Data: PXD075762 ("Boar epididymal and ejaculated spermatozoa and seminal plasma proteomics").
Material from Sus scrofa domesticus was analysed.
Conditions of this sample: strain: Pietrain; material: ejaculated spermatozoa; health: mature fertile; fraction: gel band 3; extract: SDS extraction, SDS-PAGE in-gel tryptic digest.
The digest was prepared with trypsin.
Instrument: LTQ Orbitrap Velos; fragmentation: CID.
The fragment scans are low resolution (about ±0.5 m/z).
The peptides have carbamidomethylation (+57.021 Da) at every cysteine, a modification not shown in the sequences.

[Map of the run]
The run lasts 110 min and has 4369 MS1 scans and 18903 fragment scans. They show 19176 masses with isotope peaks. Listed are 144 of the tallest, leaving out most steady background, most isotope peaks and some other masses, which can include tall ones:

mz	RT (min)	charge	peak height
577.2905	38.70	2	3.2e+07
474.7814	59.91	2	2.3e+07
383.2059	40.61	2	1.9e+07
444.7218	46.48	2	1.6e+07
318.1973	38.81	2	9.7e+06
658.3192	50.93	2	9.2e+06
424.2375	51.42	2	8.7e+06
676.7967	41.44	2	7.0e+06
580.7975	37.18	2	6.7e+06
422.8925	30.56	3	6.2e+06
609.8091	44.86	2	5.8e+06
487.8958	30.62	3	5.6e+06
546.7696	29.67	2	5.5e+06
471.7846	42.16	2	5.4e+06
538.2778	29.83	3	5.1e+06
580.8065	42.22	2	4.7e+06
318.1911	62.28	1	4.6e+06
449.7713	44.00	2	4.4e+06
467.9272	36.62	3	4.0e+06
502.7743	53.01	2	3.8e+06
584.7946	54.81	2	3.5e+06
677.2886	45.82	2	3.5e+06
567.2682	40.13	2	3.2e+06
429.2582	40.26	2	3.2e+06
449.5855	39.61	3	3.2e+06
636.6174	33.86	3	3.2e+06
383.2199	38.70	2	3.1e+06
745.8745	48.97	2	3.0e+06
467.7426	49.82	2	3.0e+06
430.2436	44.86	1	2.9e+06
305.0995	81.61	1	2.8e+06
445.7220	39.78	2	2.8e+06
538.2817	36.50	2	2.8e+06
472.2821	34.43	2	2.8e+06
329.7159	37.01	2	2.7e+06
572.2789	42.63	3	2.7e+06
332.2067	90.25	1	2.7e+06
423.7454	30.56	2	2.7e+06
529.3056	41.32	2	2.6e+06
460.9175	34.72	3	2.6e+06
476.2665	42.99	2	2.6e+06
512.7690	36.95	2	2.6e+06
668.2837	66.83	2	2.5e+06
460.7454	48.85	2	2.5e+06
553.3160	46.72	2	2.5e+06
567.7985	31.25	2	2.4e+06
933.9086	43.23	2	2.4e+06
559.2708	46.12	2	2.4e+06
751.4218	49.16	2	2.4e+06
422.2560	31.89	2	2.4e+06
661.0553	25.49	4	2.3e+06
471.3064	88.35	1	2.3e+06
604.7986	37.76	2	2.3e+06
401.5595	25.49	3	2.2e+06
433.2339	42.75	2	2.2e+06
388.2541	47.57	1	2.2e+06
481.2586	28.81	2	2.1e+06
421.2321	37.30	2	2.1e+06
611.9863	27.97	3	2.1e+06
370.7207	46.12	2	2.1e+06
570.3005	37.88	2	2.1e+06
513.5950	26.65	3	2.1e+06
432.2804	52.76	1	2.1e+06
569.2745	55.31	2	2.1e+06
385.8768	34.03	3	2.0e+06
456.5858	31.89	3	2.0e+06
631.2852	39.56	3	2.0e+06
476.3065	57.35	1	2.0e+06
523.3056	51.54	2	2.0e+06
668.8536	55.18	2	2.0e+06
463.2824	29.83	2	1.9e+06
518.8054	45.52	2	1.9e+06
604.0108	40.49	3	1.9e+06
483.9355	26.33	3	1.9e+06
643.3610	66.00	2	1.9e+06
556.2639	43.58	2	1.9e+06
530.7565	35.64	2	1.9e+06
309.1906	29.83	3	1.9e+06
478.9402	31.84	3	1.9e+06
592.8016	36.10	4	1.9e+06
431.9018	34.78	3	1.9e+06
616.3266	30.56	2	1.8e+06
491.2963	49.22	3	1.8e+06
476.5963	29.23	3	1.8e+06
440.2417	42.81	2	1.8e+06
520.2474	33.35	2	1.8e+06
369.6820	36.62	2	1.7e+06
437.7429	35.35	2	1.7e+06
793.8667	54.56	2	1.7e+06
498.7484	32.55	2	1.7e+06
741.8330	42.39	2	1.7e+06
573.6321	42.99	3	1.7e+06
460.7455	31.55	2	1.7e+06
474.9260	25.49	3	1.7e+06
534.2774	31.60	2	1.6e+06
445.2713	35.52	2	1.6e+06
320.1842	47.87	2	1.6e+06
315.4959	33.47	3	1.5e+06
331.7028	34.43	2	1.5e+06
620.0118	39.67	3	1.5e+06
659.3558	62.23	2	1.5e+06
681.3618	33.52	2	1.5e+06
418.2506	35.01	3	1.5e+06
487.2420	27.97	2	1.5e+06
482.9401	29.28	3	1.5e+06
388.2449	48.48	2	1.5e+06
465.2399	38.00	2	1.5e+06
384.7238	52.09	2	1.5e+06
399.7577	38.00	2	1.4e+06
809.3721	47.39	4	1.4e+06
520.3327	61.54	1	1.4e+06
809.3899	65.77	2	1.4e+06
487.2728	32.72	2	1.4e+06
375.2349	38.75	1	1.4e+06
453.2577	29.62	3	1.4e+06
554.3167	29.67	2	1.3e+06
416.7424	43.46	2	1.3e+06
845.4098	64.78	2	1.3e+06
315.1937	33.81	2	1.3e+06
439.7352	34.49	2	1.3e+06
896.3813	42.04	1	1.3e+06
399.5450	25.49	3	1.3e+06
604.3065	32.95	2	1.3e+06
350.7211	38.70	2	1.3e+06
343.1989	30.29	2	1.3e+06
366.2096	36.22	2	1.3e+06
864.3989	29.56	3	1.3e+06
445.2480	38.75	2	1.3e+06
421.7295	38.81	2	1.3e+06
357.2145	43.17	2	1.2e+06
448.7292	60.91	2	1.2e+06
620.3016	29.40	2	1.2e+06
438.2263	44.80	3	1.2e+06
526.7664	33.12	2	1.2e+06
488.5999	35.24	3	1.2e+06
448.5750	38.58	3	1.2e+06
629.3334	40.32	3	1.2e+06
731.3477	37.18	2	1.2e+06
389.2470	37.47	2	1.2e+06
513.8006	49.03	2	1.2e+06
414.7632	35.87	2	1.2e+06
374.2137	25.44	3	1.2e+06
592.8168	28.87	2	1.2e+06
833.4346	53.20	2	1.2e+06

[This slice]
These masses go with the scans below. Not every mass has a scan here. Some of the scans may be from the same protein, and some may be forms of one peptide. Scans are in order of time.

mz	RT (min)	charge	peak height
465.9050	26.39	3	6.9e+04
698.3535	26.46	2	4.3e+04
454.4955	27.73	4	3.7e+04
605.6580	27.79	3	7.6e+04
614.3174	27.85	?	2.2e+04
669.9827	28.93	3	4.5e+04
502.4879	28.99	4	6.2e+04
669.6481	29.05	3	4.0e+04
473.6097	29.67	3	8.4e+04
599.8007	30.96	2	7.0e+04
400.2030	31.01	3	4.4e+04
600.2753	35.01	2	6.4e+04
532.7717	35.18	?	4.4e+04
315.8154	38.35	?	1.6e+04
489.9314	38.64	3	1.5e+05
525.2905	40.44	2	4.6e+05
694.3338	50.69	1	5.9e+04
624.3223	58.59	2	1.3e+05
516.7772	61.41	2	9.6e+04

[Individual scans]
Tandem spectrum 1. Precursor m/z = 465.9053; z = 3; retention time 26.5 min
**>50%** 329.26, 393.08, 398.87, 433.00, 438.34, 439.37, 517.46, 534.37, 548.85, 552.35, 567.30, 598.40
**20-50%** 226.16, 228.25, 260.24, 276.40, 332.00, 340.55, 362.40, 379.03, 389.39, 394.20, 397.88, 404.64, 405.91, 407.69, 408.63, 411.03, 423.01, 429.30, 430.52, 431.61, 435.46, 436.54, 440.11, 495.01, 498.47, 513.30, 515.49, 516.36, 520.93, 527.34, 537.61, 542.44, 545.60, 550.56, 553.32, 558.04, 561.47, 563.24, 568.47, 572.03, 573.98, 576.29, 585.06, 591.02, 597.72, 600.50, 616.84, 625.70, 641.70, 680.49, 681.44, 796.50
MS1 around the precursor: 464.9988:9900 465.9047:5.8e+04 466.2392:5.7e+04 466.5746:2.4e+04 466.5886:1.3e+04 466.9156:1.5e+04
Candidates:
1. KVTPSSDEYELK	secure
Protein: Coiled-coil domain-containing protein 39 (CCDC39, A0A8D1PDR4)
Peak identities: b2 = 228.25; y2 = 260.24; b3 = 329.26; y3 = 389.39; y6++ = 398.87; b8++ = 423.01; b5 = 513.30; y9++ = 534.37; y4 = 552.35; y4 13C = 553.32; y10++ = 585.06; b6 = 600.50; y5 = 681.44; y6 = 796.50

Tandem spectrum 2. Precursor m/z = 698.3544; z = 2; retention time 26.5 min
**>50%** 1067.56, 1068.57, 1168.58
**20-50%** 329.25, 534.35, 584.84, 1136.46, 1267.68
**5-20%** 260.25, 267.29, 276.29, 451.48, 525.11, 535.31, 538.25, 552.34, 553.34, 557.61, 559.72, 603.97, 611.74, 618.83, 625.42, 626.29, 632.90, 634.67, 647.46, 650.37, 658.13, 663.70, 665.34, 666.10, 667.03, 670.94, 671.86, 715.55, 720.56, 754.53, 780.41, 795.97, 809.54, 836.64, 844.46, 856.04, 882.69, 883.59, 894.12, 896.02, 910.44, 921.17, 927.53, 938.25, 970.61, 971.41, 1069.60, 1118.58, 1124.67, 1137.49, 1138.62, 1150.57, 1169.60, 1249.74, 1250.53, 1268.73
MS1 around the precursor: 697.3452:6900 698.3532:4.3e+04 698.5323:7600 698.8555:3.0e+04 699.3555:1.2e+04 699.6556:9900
Same neutral mass as scan 1, at another charge and at about the same time. The peaks in common include scan 1's b3, y2, y4 and y10++.
Candidates:
1. KVTPSSDEYELK	secure
Protein: Coiled-coil domain-containing protein 39 (CCDC39, A0A8D1PDR4)
Peak identities: y2 = 260.25; b3 = 329.25; y4-H2O or y9++ = 534.35; y4 = 552.34; y10++ = 584.84; b11++ or y11-H2O++ = 625.42; b7 = 715.55; b8 = 844.46; y7 = 883.59; y8 = 970.61; y9 = 1067.56; y9 13C = 1068.57; b10-H2O = 1118.58; b10 = 1136.46; b10 13C = 1137.49; y10-H2O = 1150.57; y10 = 1168.58; y10 13C = 1169.60; y11 = 1267.68; y11 13C = 1268.73

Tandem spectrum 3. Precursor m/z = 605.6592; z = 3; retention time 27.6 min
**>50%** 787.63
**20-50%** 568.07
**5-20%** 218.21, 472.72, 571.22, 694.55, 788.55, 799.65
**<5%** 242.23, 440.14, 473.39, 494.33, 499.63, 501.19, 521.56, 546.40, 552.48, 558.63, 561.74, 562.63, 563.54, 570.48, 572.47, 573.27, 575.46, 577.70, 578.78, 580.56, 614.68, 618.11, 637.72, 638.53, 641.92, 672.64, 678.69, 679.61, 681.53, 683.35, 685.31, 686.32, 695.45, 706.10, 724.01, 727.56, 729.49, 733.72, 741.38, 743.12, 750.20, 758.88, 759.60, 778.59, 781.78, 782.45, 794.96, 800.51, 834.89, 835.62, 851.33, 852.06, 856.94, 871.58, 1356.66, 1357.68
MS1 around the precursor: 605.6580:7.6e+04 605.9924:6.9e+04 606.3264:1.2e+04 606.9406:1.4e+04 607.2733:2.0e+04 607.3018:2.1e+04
Candidates:
1. LKGEINSEERQALEAK	secure
Protein: Coiled-coil domain-containing protein 39 (CCDC39, A0A8D1PDR4)
Peak identities: y2 = 218.21; b2 = 242.23; y8++ = 472.72; y15+++ = 568.07; b10++ = 578.78; y12++ = 694.55; y13++ = 758.88; y14-H2O++ = 778.59; y14++ = 787.63; b14++ = 799.65; y15++ = 851.33

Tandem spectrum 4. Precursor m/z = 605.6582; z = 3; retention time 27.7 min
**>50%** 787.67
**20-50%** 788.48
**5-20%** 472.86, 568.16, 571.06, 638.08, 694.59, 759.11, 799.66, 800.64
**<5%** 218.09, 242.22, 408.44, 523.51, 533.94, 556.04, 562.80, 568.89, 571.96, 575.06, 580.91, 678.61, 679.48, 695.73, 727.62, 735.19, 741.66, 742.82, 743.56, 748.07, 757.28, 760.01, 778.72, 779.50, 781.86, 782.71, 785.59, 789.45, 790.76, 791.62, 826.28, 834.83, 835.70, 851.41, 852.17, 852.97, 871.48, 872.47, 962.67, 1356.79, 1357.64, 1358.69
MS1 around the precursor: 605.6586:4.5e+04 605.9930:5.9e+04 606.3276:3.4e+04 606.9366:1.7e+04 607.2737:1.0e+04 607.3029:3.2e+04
Same precursor as scan 3 and at about the same time. Recurring here: that scan's b2, b14++, y2, y8++, y12++, y13++, y14++ and y15+++.
Candidates:
1. LKGEINSEERQALEAK	secure
Protein: Coiled-coil domain-containing protein 39 (CCDC39, A0A8D1PDR4)
Peak identities: y2 = 218.09; b2 = 242.22; y8++ = 472.86; y15+++ = 568.16; y10++ = 580.91; y11++ = 638.08; y12++ = 694.59; y13++ = 759.11; y14++ = 787.67; b14++ = 799.66

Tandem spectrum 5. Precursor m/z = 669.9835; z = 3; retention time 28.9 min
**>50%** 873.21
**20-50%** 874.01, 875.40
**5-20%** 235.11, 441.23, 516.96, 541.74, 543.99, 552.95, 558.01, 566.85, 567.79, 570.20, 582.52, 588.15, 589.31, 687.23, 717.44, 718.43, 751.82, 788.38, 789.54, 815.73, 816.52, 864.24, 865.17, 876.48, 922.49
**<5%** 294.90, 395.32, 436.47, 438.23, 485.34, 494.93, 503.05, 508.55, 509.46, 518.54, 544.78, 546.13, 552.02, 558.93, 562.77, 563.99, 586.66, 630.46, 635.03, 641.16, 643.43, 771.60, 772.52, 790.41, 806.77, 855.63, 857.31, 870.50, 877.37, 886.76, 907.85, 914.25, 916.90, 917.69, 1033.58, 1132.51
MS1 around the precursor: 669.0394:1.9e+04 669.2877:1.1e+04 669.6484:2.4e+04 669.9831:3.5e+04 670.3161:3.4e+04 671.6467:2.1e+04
Candidates:
1. YVDQERQNVSAEFHER picked at isotope +1	secure
Protein: Coiled-coil domain-containing protein 39 (CCDC39, A0A8D1PDR4)
Peak identities: a2 = 235.11; y7++ = 438.23; y3 = 441.23; b9++ = 566.85; y4 = 588.15; y4 13C = 589.31; y5 = 717.44; y5 13C = 718.43; y12++ = 751.82; y6 = 788.38; y6 13C = 789.54; y13++ = 815.73; y14-H2O++ or y14-NH3++ = 864.24; y14++ = 873.21; y7 = 875.40; y7 13C = 876.48; b15++ = 916.90; y15++ = 922.49; b8 = 1033.58; b9 = 1132.51

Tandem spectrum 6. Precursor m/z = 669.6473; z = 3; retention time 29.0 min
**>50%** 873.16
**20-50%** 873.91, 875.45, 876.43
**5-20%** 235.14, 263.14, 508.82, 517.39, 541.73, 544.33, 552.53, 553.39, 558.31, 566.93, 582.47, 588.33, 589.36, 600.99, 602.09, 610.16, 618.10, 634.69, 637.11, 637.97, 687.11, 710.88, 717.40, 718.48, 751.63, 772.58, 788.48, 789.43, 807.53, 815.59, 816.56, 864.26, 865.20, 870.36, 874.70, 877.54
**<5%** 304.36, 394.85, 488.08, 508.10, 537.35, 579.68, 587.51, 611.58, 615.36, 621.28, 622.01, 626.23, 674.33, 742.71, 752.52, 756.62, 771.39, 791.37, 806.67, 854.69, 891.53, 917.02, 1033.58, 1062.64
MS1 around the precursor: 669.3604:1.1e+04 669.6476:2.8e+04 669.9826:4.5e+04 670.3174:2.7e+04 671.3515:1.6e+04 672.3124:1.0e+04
Candidates:
1. YVDQERQNVSAEFHER	secure
Protein: Coiled-coil domain-containing protein 39 (CCDC39, A0A8D1PDR4)
Peak identities: a2 = 235.14; b2 = 263.14; b8++ = 517.39; b9++ = 566.93; y14+++ = 582.47; y4 = 588.33; y5 = 717.40; y5 13C = 718.48; y12++ = 751.63; y6-NH3 = 771.39; y6 = 788.48; y6 13C = 789.43; b6 = 791.37; y13++ = 815.59; y14++ = 873.16; y7 = 875.45; y7 13C = 876.43; b15++ = 917.02; b8 = 1033.58

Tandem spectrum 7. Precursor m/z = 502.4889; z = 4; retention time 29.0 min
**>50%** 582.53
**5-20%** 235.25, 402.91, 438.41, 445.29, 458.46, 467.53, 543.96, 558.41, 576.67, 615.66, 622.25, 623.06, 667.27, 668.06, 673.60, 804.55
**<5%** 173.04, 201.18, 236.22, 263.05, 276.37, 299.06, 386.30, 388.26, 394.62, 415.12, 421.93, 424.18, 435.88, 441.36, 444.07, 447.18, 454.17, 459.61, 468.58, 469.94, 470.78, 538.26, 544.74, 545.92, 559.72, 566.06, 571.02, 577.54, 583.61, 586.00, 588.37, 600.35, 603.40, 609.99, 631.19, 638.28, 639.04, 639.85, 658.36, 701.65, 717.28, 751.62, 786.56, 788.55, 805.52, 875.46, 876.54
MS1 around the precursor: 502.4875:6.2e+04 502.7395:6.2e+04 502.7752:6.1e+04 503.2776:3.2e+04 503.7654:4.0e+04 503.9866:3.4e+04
The same neutral mass as scan 6, in a different charge state and at about the same time. Shared peaks include scan 6's b2, y4, y5, y7 and y14+++.
Candidates:
1. YVDQERQNVSAEFHER	secure
Protein: Coiled-coil domain-containing protein 39 (CCDC39, A0A8D1PDR4)
Peak identities: a2 = 235.25; b2 = 263.05; y7++ = 438.41; y3 = 441.36; y14-H2O+++ or y14-NH3+++ = 576.67; y14+++ = 582.53; y4 = 588.37; y15+++ = 615.66; y5 = 717.28; y7 = 875.46

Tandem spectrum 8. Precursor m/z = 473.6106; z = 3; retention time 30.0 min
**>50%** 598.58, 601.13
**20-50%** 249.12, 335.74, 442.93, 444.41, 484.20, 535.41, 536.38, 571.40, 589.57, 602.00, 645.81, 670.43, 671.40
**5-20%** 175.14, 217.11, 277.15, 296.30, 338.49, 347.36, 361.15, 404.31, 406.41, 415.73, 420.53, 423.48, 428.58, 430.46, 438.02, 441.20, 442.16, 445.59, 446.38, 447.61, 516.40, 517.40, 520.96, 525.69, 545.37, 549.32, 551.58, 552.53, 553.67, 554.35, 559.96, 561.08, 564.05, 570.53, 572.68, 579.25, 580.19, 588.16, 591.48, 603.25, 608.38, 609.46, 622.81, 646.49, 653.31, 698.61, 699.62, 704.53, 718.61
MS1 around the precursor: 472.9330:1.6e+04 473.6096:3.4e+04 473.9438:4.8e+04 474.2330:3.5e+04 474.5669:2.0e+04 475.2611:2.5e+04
Candidates:
1. KLHNDLYFIKK	secure
Protein: Coiled-coil domain-containing protein 39 (CCDC39, A0A8D1PDR4)
Peak identities: b6++ or b3-H2O = 361.15; y6++ = 406.41; b7++ = 442.93; b8++ = 516.40; y8++ = 520.96; y4 = 535.41; y9++ = 589.57; b5 = 608.38

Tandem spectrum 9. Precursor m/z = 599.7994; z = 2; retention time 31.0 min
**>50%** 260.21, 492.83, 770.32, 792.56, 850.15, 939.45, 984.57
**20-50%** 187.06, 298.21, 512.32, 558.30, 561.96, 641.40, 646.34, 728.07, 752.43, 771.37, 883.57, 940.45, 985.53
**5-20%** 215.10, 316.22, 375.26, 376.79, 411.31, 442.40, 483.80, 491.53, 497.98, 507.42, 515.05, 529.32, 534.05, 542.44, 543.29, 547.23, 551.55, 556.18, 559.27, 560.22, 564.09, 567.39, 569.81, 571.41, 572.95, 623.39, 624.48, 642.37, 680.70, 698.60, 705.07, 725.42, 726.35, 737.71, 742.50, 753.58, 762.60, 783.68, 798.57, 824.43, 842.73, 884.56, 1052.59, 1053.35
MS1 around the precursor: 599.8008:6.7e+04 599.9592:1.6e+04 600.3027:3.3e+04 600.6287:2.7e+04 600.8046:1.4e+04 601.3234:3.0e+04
Candidates:
1. DVTLEEHDIK	secure
Protein: Coiled-coil domain-containing protein 39 (CCDC39, A0A8D1PDR4)
Peak identities: a2 = 187.06; b2 = 215.10; y2 = 260.21; b3-H2O = 298.21; b3 = 316.22; y3 = 375.26; b4-H2O = 411.31; y7++ = 442.40; y8++ = 492.83; y4 = 512.32; y9++ = 542.44; b5 = 558.30; y5-H2O = 623.39; y5 = 641.40; y5 13C = 642.37; y6-H2O = 752.43; y6-H2O 13C = 753.58; y6 = 770.32; y6 13C = 771.37; b7 = 824.43; y7 = 883.57; y7 13C = 884.56; b8 = 939.45; b8 13C = 940.45; y8 = 984.57; y8 13C = 985.53; b9 = 1052.59

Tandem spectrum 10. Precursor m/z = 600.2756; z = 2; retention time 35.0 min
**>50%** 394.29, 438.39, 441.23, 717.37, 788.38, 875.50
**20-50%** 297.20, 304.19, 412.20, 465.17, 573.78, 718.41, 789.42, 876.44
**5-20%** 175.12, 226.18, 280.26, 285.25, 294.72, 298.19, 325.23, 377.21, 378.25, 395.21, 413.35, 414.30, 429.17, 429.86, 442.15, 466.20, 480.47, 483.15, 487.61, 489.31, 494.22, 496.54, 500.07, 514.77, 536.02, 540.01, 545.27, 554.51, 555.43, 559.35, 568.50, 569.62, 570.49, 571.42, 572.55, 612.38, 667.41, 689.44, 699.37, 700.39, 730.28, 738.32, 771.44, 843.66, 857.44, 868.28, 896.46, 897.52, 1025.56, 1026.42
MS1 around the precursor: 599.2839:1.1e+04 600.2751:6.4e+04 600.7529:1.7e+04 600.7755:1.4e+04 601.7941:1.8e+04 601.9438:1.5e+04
Compared with scan 6, the neutral mass is about 807.38 Da lighter. Shared peaks include scan 6's y5, y6 and y7. Shifted by that mass: that scan's b8 to 226.18 (b2 here).
Candidates:
1. [Gln->pyro-Glu]-QNVSAEFHER	secure
Protein: Coiled-coil domain-containing protein 39 (CCDC39, A0A8D1PDR4)
Peak identities: y1 = 175.12; b2 = 226.18; a3 = 297.20; y2 = 304.19; b3 = 325.23; b4-H2O = 394.29; b4 = 412.20; b4 13C = 413.35; y7++ = 438.39; y3 = 441.23; y3 13C = 442.15; b5-H2O = 465.17; b5 = 483.15; b6 = 612.38; y5-H2O = 699.37; y5 = 717.37; y5 13C = 718.41; y6 = 788.38; y6 13C = 789.42; y7-H2O = 857.44; y7 = 875.50; y7 13C = 876.44; b8 = 896.46; b9 = 1025.56

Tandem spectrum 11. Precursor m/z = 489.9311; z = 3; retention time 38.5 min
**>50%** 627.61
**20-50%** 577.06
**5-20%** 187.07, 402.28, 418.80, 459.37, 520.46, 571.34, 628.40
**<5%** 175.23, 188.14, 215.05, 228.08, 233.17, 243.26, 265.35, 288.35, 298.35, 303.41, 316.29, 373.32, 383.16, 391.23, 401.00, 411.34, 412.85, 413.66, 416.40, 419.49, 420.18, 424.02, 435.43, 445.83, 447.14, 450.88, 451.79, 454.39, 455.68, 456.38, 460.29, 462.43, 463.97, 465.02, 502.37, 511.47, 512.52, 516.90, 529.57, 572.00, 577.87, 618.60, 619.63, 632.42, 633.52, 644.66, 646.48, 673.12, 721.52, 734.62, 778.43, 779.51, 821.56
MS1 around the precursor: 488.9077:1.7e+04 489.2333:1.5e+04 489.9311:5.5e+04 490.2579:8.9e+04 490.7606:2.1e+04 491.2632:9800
Relative to scan 9, this peptide measures about 269.19 Da heavier. Shared peaks include that scan's b2 and b3. Shifted by that mass, divided by the ion's charge: scan 9's y7++ to 577.06 (y9++ here), y8++ to 627.61 (y10++ here).
Candidates:
1. DVTLEEHDIKLR	secure
Protein: Coiled-coil domain-containing protein 39 (CCDC39, A0A8D1PDR4)
Peak identities: a2 = 187.07; b2 = 215.05; y4++ = 265.35; b3 = 316.29; y6++ = 391.23; y10+++ = 418.80; y7++ = 455.68; y8++ = 520.46; y9++ = 577.06; y10++ = 627.61

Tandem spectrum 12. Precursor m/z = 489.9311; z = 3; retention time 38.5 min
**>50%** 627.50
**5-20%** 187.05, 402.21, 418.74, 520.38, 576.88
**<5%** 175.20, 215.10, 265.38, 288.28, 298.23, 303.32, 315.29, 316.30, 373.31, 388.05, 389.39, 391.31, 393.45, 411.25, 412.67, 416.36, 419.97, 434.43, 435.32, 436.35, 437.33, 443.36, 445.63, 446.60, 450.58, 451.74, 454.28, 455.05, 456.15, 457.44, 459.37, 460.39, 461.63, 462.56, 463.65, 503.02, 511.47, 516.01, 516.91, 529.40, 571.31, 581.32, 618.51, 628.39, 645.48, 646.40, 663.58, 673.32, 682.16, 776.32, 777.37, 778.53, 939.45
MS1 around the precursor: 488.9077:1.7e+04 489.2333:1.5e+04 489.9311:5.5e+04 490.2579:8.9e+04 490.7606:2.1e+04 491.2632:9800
Same precursor as scan 11 and at about the same time. The peaks in common include that scan's b2, y4++, y8++, y9++, y10++ and y10+++.
Candidates:
1. DVTLEEHDIKLR	secure
Protein: Coiled-coil domain-containing protein 39 (CCDC39, A0A8D1PDR4)
Peak identities: a2 = 187.05; b2 = 215.10; y4++ = 265.38; y10+++ = 418.74; y11+++ = 451.74; y8++ = 520.38; y9++ = 576.88; y10-H2O++ = 618.51; y10++ = 627.50

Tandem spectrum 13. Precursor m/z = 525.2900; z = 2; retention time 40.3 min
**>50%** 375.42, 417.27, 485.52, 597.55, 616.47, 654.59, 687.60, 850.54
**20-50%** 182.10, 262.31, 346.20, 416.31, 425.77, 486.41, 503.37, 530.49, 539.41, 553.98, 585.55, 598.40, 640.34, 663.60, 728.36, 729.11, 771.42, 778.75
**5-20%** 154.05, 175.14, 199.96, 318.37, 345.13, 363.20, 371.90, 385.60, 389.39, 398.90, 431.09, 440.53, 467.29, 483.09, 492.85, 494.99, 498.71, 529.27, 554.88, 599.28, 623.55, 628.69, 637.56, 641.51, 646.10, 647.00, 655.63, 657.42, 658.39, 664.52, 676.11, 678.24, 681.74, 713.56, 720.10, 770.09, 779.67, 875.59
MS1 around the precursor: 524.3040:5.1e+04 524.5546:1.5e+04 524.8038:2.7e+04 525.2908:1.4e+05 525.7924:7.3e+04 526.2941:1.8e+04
Candidates:
1. QAYALQLSR	secure
Protein: Coiled-coil domain-containing protein 39 (CCDC39, A0A8D1PDR4)
Peak identities: y1 = 175.14; b2-H2O = 182.10; y2 = 262.31; b3-NH3 = 346.20; b3 = 363.20; y3 = 375.42; b4-H2O = 416.31; y4 = 503.37; y5 = 616.47; b6-H2O = 657.42; y6 = 687.60; y7 = 850.54; b8 = 875.59

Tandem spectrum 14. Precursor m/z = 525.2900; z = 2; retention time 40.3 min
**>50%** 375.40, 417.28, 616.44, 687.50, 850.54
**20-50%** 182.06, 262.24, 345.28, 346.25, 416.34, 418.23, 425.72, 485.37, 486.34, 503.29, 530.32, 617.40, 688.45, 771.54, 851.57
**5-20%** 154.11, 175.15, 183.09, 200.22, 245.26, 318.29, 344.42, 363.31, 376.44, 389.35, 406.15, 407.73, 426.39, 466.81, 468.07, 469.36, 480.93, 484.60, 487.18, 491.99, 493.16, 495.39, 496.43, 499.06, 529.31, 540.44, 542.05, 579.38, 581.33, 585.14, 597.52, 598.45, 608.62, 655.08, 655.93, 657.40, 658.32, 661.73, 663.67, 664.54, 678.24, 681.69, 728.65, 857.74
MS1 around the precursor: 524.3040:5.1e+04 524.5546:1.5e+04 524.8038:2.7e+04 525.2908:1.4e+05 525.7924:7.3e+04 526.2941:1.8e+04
The same precursor as scan 13 and at about the same time. Shared peaks include scan 13's b3, y1, y2, y3, y4, y5, y6 and y7.
Candidates:
1. QAYALQLSR	secure
Protein: Coiled-coil domain-containing protein 39 (CCDC39, A0A8D1PDR4)
Peak identities: y1 = 175.15; b2-H2O = 182.06; b2 = 200.22; y2-NH3 = 245.26; y2 = 262.24; y6++ = 344.42; b3-H2O = 345.28; b3-NH3 = 346.25; b3 = 363.31; y3 = 375.40; y3 13C = 376.44; b4-H2O = 416.34; y7++ = 425.72; y4 = 503.29; b5-H2O = 529.31; b5-NH3 = 530.32; y5-H2O = 598.45; y5 = 616.44; y5 13C = 617.40; b6-H2O = 657.40; b6-NH3 = 658.32; y6 = 687.50; y6 13C = 688.45; b7-NH3 = 771.54; y7 = 850.54; y7 13C = 851.57

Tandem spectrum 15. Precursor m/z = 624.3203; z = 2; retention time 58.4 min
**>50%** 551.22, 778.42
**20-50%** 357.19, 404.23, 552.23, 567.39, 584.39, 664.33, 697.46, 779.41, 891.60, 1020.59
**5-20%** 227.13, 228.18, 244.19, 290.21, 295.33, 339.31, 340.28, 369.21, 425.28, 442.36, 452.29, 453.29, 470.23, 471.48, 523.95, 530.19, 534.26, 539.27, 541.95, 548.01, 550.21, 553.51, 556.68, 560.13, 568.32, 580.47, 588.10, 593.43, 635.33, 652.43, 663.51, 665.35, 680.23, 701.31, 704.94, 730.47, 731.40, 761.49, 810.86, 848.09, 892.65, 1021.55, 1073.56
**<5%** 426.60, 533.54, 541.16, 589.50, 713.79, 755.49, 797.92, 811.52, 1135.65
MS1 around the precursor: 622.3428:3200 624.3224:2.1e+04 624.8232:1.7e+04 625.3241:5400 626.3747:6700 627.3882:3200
Candidates:
1. INELNLFNDR	secure
Protein: Coiled-coil domain-containing protein 39 (CCDC39, A0A8D1PDR4)
Peak identities: b2 = 228.18; y2 = 290.21; b3-H2O = 339.31; b3 = 357.19; y3 = 404.23; a4 = 442.36; b4-H2O = 452.29; b4-NH3 = 453.29; b4 = 470.23; y4-NH3 = 534.26; y4 = 551.22; y4 13C = 552.23; b5 = 584.39; y5 = 664.33; y5 13C = 665.35; b6 = 697.46; y6-NH3 = 761.49; y6 = 778.42; y6 13C = 779.41; y7 = 891.60; y7 13C = 892.65; y8 = 1020.59; y8 13C = 1021.55; b9 = 1073.56

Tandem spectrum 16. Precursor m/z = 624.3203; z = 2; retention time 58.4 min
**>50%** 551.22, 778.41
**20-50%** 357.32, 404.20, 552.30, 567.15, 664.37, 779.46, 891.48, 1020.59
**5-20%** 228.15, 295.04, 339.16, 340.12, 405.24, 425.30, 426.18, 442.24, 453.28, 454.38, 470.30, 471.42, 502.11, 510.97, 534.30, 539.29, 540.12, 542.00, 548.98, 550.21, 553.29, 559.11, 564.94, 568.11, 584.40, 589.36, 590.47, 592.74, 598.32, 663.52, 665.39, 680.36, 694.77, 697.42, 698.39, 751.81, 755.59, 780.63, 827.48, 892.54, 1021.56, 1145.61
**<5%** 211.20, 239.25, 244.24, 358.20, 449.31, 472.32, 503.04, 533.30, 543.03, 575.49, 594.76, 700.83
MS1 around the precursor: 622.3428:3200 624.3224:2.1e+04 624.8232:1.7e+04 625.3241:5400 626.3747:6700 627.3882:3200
The same precursor as scan 15 and at about the same time. The peaks in common include that scan's b5, b6, y3, y4, y5, y6, y7 and y8.
Candidates:
1. INELNLFNDR	secure
Protein: Coiled-coil domain-containing protein 39 (CCDC39, A0A8D1PDR4)
Peak identities: b2-NH3 = 211.20; b2 = 228.15; b3-H2O = 339.16; b3-NH3 = 340.12; b3 = 357.32; b3 13C = 358.20; y3 = 404.20; y3 13C = 405.24; a4 = 442.24; b4-NH3 = 453.28; b4 = 470.30; y8++ = 510.97; y4-H2O = 533.30; y4-NH3 = 534.30; y4 = 551.22; y4 13C = 552.30; b5 = 584.40; y5 = 664.37; y5 13C = 665.39; b6-NH3 = 680.36; b6 = 697.42; b6 13C = 698.39; y6 = 778.41; y6 13C = 779.46; b7-NH3 = 827.48; y7 = 891.48; y7 13C = 892.54; y8 = 1020.59; y8 13C = 1021.56

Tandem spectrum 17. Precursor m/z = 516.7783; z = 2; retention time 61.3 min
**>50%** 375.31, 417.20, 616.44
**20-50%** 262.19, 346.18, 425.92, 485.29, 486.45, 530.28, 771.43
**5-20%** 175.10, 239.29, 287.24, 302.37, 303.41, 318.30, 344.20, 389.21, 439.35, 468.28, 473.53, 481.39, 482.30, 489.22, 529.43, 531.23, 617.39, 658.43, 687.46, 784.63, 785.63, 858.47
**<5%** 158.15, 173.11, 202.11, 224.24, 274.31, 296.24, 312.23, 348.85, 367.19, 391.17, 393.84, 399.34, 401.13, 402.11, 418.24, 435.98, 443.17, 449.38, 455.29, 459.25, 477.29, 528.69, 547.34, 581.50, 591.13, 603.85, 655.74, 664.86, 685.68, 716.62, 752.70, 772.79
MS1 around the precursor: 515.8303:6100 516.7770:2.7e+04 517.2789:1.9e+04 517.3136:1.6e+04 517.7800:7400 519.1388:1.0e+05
Relative to scan 13, the neutral mass is about 17.02 Da lighter. The peaks in common include scan 13's y1, y2, y3, y5 and y6. Shifted by that mass: that scan's b3 to 346.18, b8 to 858.47.
Candidates:
1. [Gln->pyro-Glu]-QAYALQLSR	secure
Protein: Coiled-coil domain-containing protein 39 (CCDC39, A0A8D1PDR4)
Peak identities: y1-NH3 = 158.15; y1 = 175.10; y2 = 262.19; b3 = 346.18; y3 = 375.31; a4 = 389.21; b4 = 417.20; b4 13C = 418.24; y7++ = 425.92; b5 = 530.28; b5 13C = 531.23; y5 = 616.44; y5 13C = 617.39; b6 = 658.43; y6 = 687.46; b7 = 771.43; b8 = 858.47

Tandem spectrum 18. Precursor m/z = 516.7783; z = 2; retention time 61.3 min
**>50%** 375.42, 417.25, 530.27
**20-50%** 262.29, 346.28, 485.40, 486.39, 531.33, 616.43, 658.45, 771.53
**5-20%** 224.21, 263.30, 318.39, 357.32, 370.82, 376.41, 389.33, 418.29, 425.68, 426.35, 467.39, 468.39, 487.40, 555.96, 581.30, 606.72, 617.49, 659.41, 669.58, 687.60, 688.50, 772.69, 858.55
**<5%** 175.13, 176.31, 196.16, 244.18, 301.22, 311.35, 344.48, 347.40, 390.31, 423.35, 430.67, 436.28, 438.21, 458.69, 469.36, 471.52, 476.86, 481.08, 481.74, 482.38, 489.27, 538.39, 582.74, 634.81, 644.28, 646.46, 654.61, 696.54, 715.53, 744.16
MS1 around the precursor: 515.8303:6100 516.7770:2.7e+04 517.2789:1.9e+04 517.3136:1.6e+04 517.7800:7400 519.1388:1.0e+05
Same precursor as scan 17 and at about the same time. The peaks in common include scan 17's b5, b6, b7, b8, y2, y3, y5 and y6.
Candidates:
1. [Gln->pyro-Glu]-QAYALQLSR	secure
Protein: Coiled-coil domain-containing protein 39 (CCDC39, A0A8D1PDR4)
Peak identities: y2 = 262.29; b3 = 346.28; y3-H2O = 357.32; y3 = 375.42; y3 13C = 376.41; a4 = 389.33; b4 = 417.25; b4 13C = 418.29; y4-NH3 = 486.39; y4-NH3 13C = 487.40; b5 = 530.27; b5 13C = 531.33; y5 = 616.43; y5 13C = 617.49; b6 = 658.45; b6 13C = 659.41; y6-H2O = 669.58; y6 = 687.60; b7 = 771.53; b7 13C = 772.69; b8 = 858.55

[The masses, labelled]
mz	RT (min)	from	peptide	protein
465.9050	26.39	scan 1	KVTPSSDEYELK	CCDC39
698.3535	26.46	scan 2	KVTPSSDEYELK	CCDC39
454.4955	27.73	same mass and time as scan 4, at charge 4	LKGEINSEERQALEAK	CCDC39
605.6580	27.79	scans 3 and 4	LKGEINSEERQALEAK	CCDC39
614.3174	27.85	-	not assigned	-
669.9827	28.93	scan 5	YVDQERQNVSAEFHER picked at isotope +1	CCDC39
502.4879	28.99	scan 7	YVDQERQNVSAEFHER	CCDC39
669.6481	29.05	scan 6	YVDQERQNVSAEFHER	CCDC39
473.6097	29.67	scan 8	KLHNDLYFIKK	CCDC39
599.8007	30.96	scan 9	DVTLEEHDIK	CCDC39
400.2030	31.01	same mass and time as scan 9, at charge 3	DVTLEEHDIK	CCDC39
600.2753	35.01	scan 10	[Gln->pyro-Glu]-QNVSAEFHER	CCDC39
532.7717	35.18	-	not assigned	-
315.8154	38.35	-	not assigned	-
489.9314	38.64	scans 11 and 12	DVTLEEHDIKLR	CCDC39
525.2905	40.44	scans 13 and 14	QAYALQLSR	CCDC39
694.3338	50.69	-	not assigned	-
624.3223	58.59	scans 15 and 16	INELNLFNDR	CCDC39
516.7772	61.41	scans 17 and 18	[Gln->pyro-Glu]-QAYALQLSR	CCDC39

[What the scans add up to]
- Scans 1, 2, 3, 4, 5, 6, 7, 8, 9, 10, 11, 12, 13, 14, 15, 16, 17 and 18: 9 peptides of Coiled-coil domain-containing protein 39 (CCDC39, A0A8D1PDR4). These scans cover residues 468-483, 507-517, 533-542, 616-631, 715-726, 779-787 and 818-829 of its 942 residues.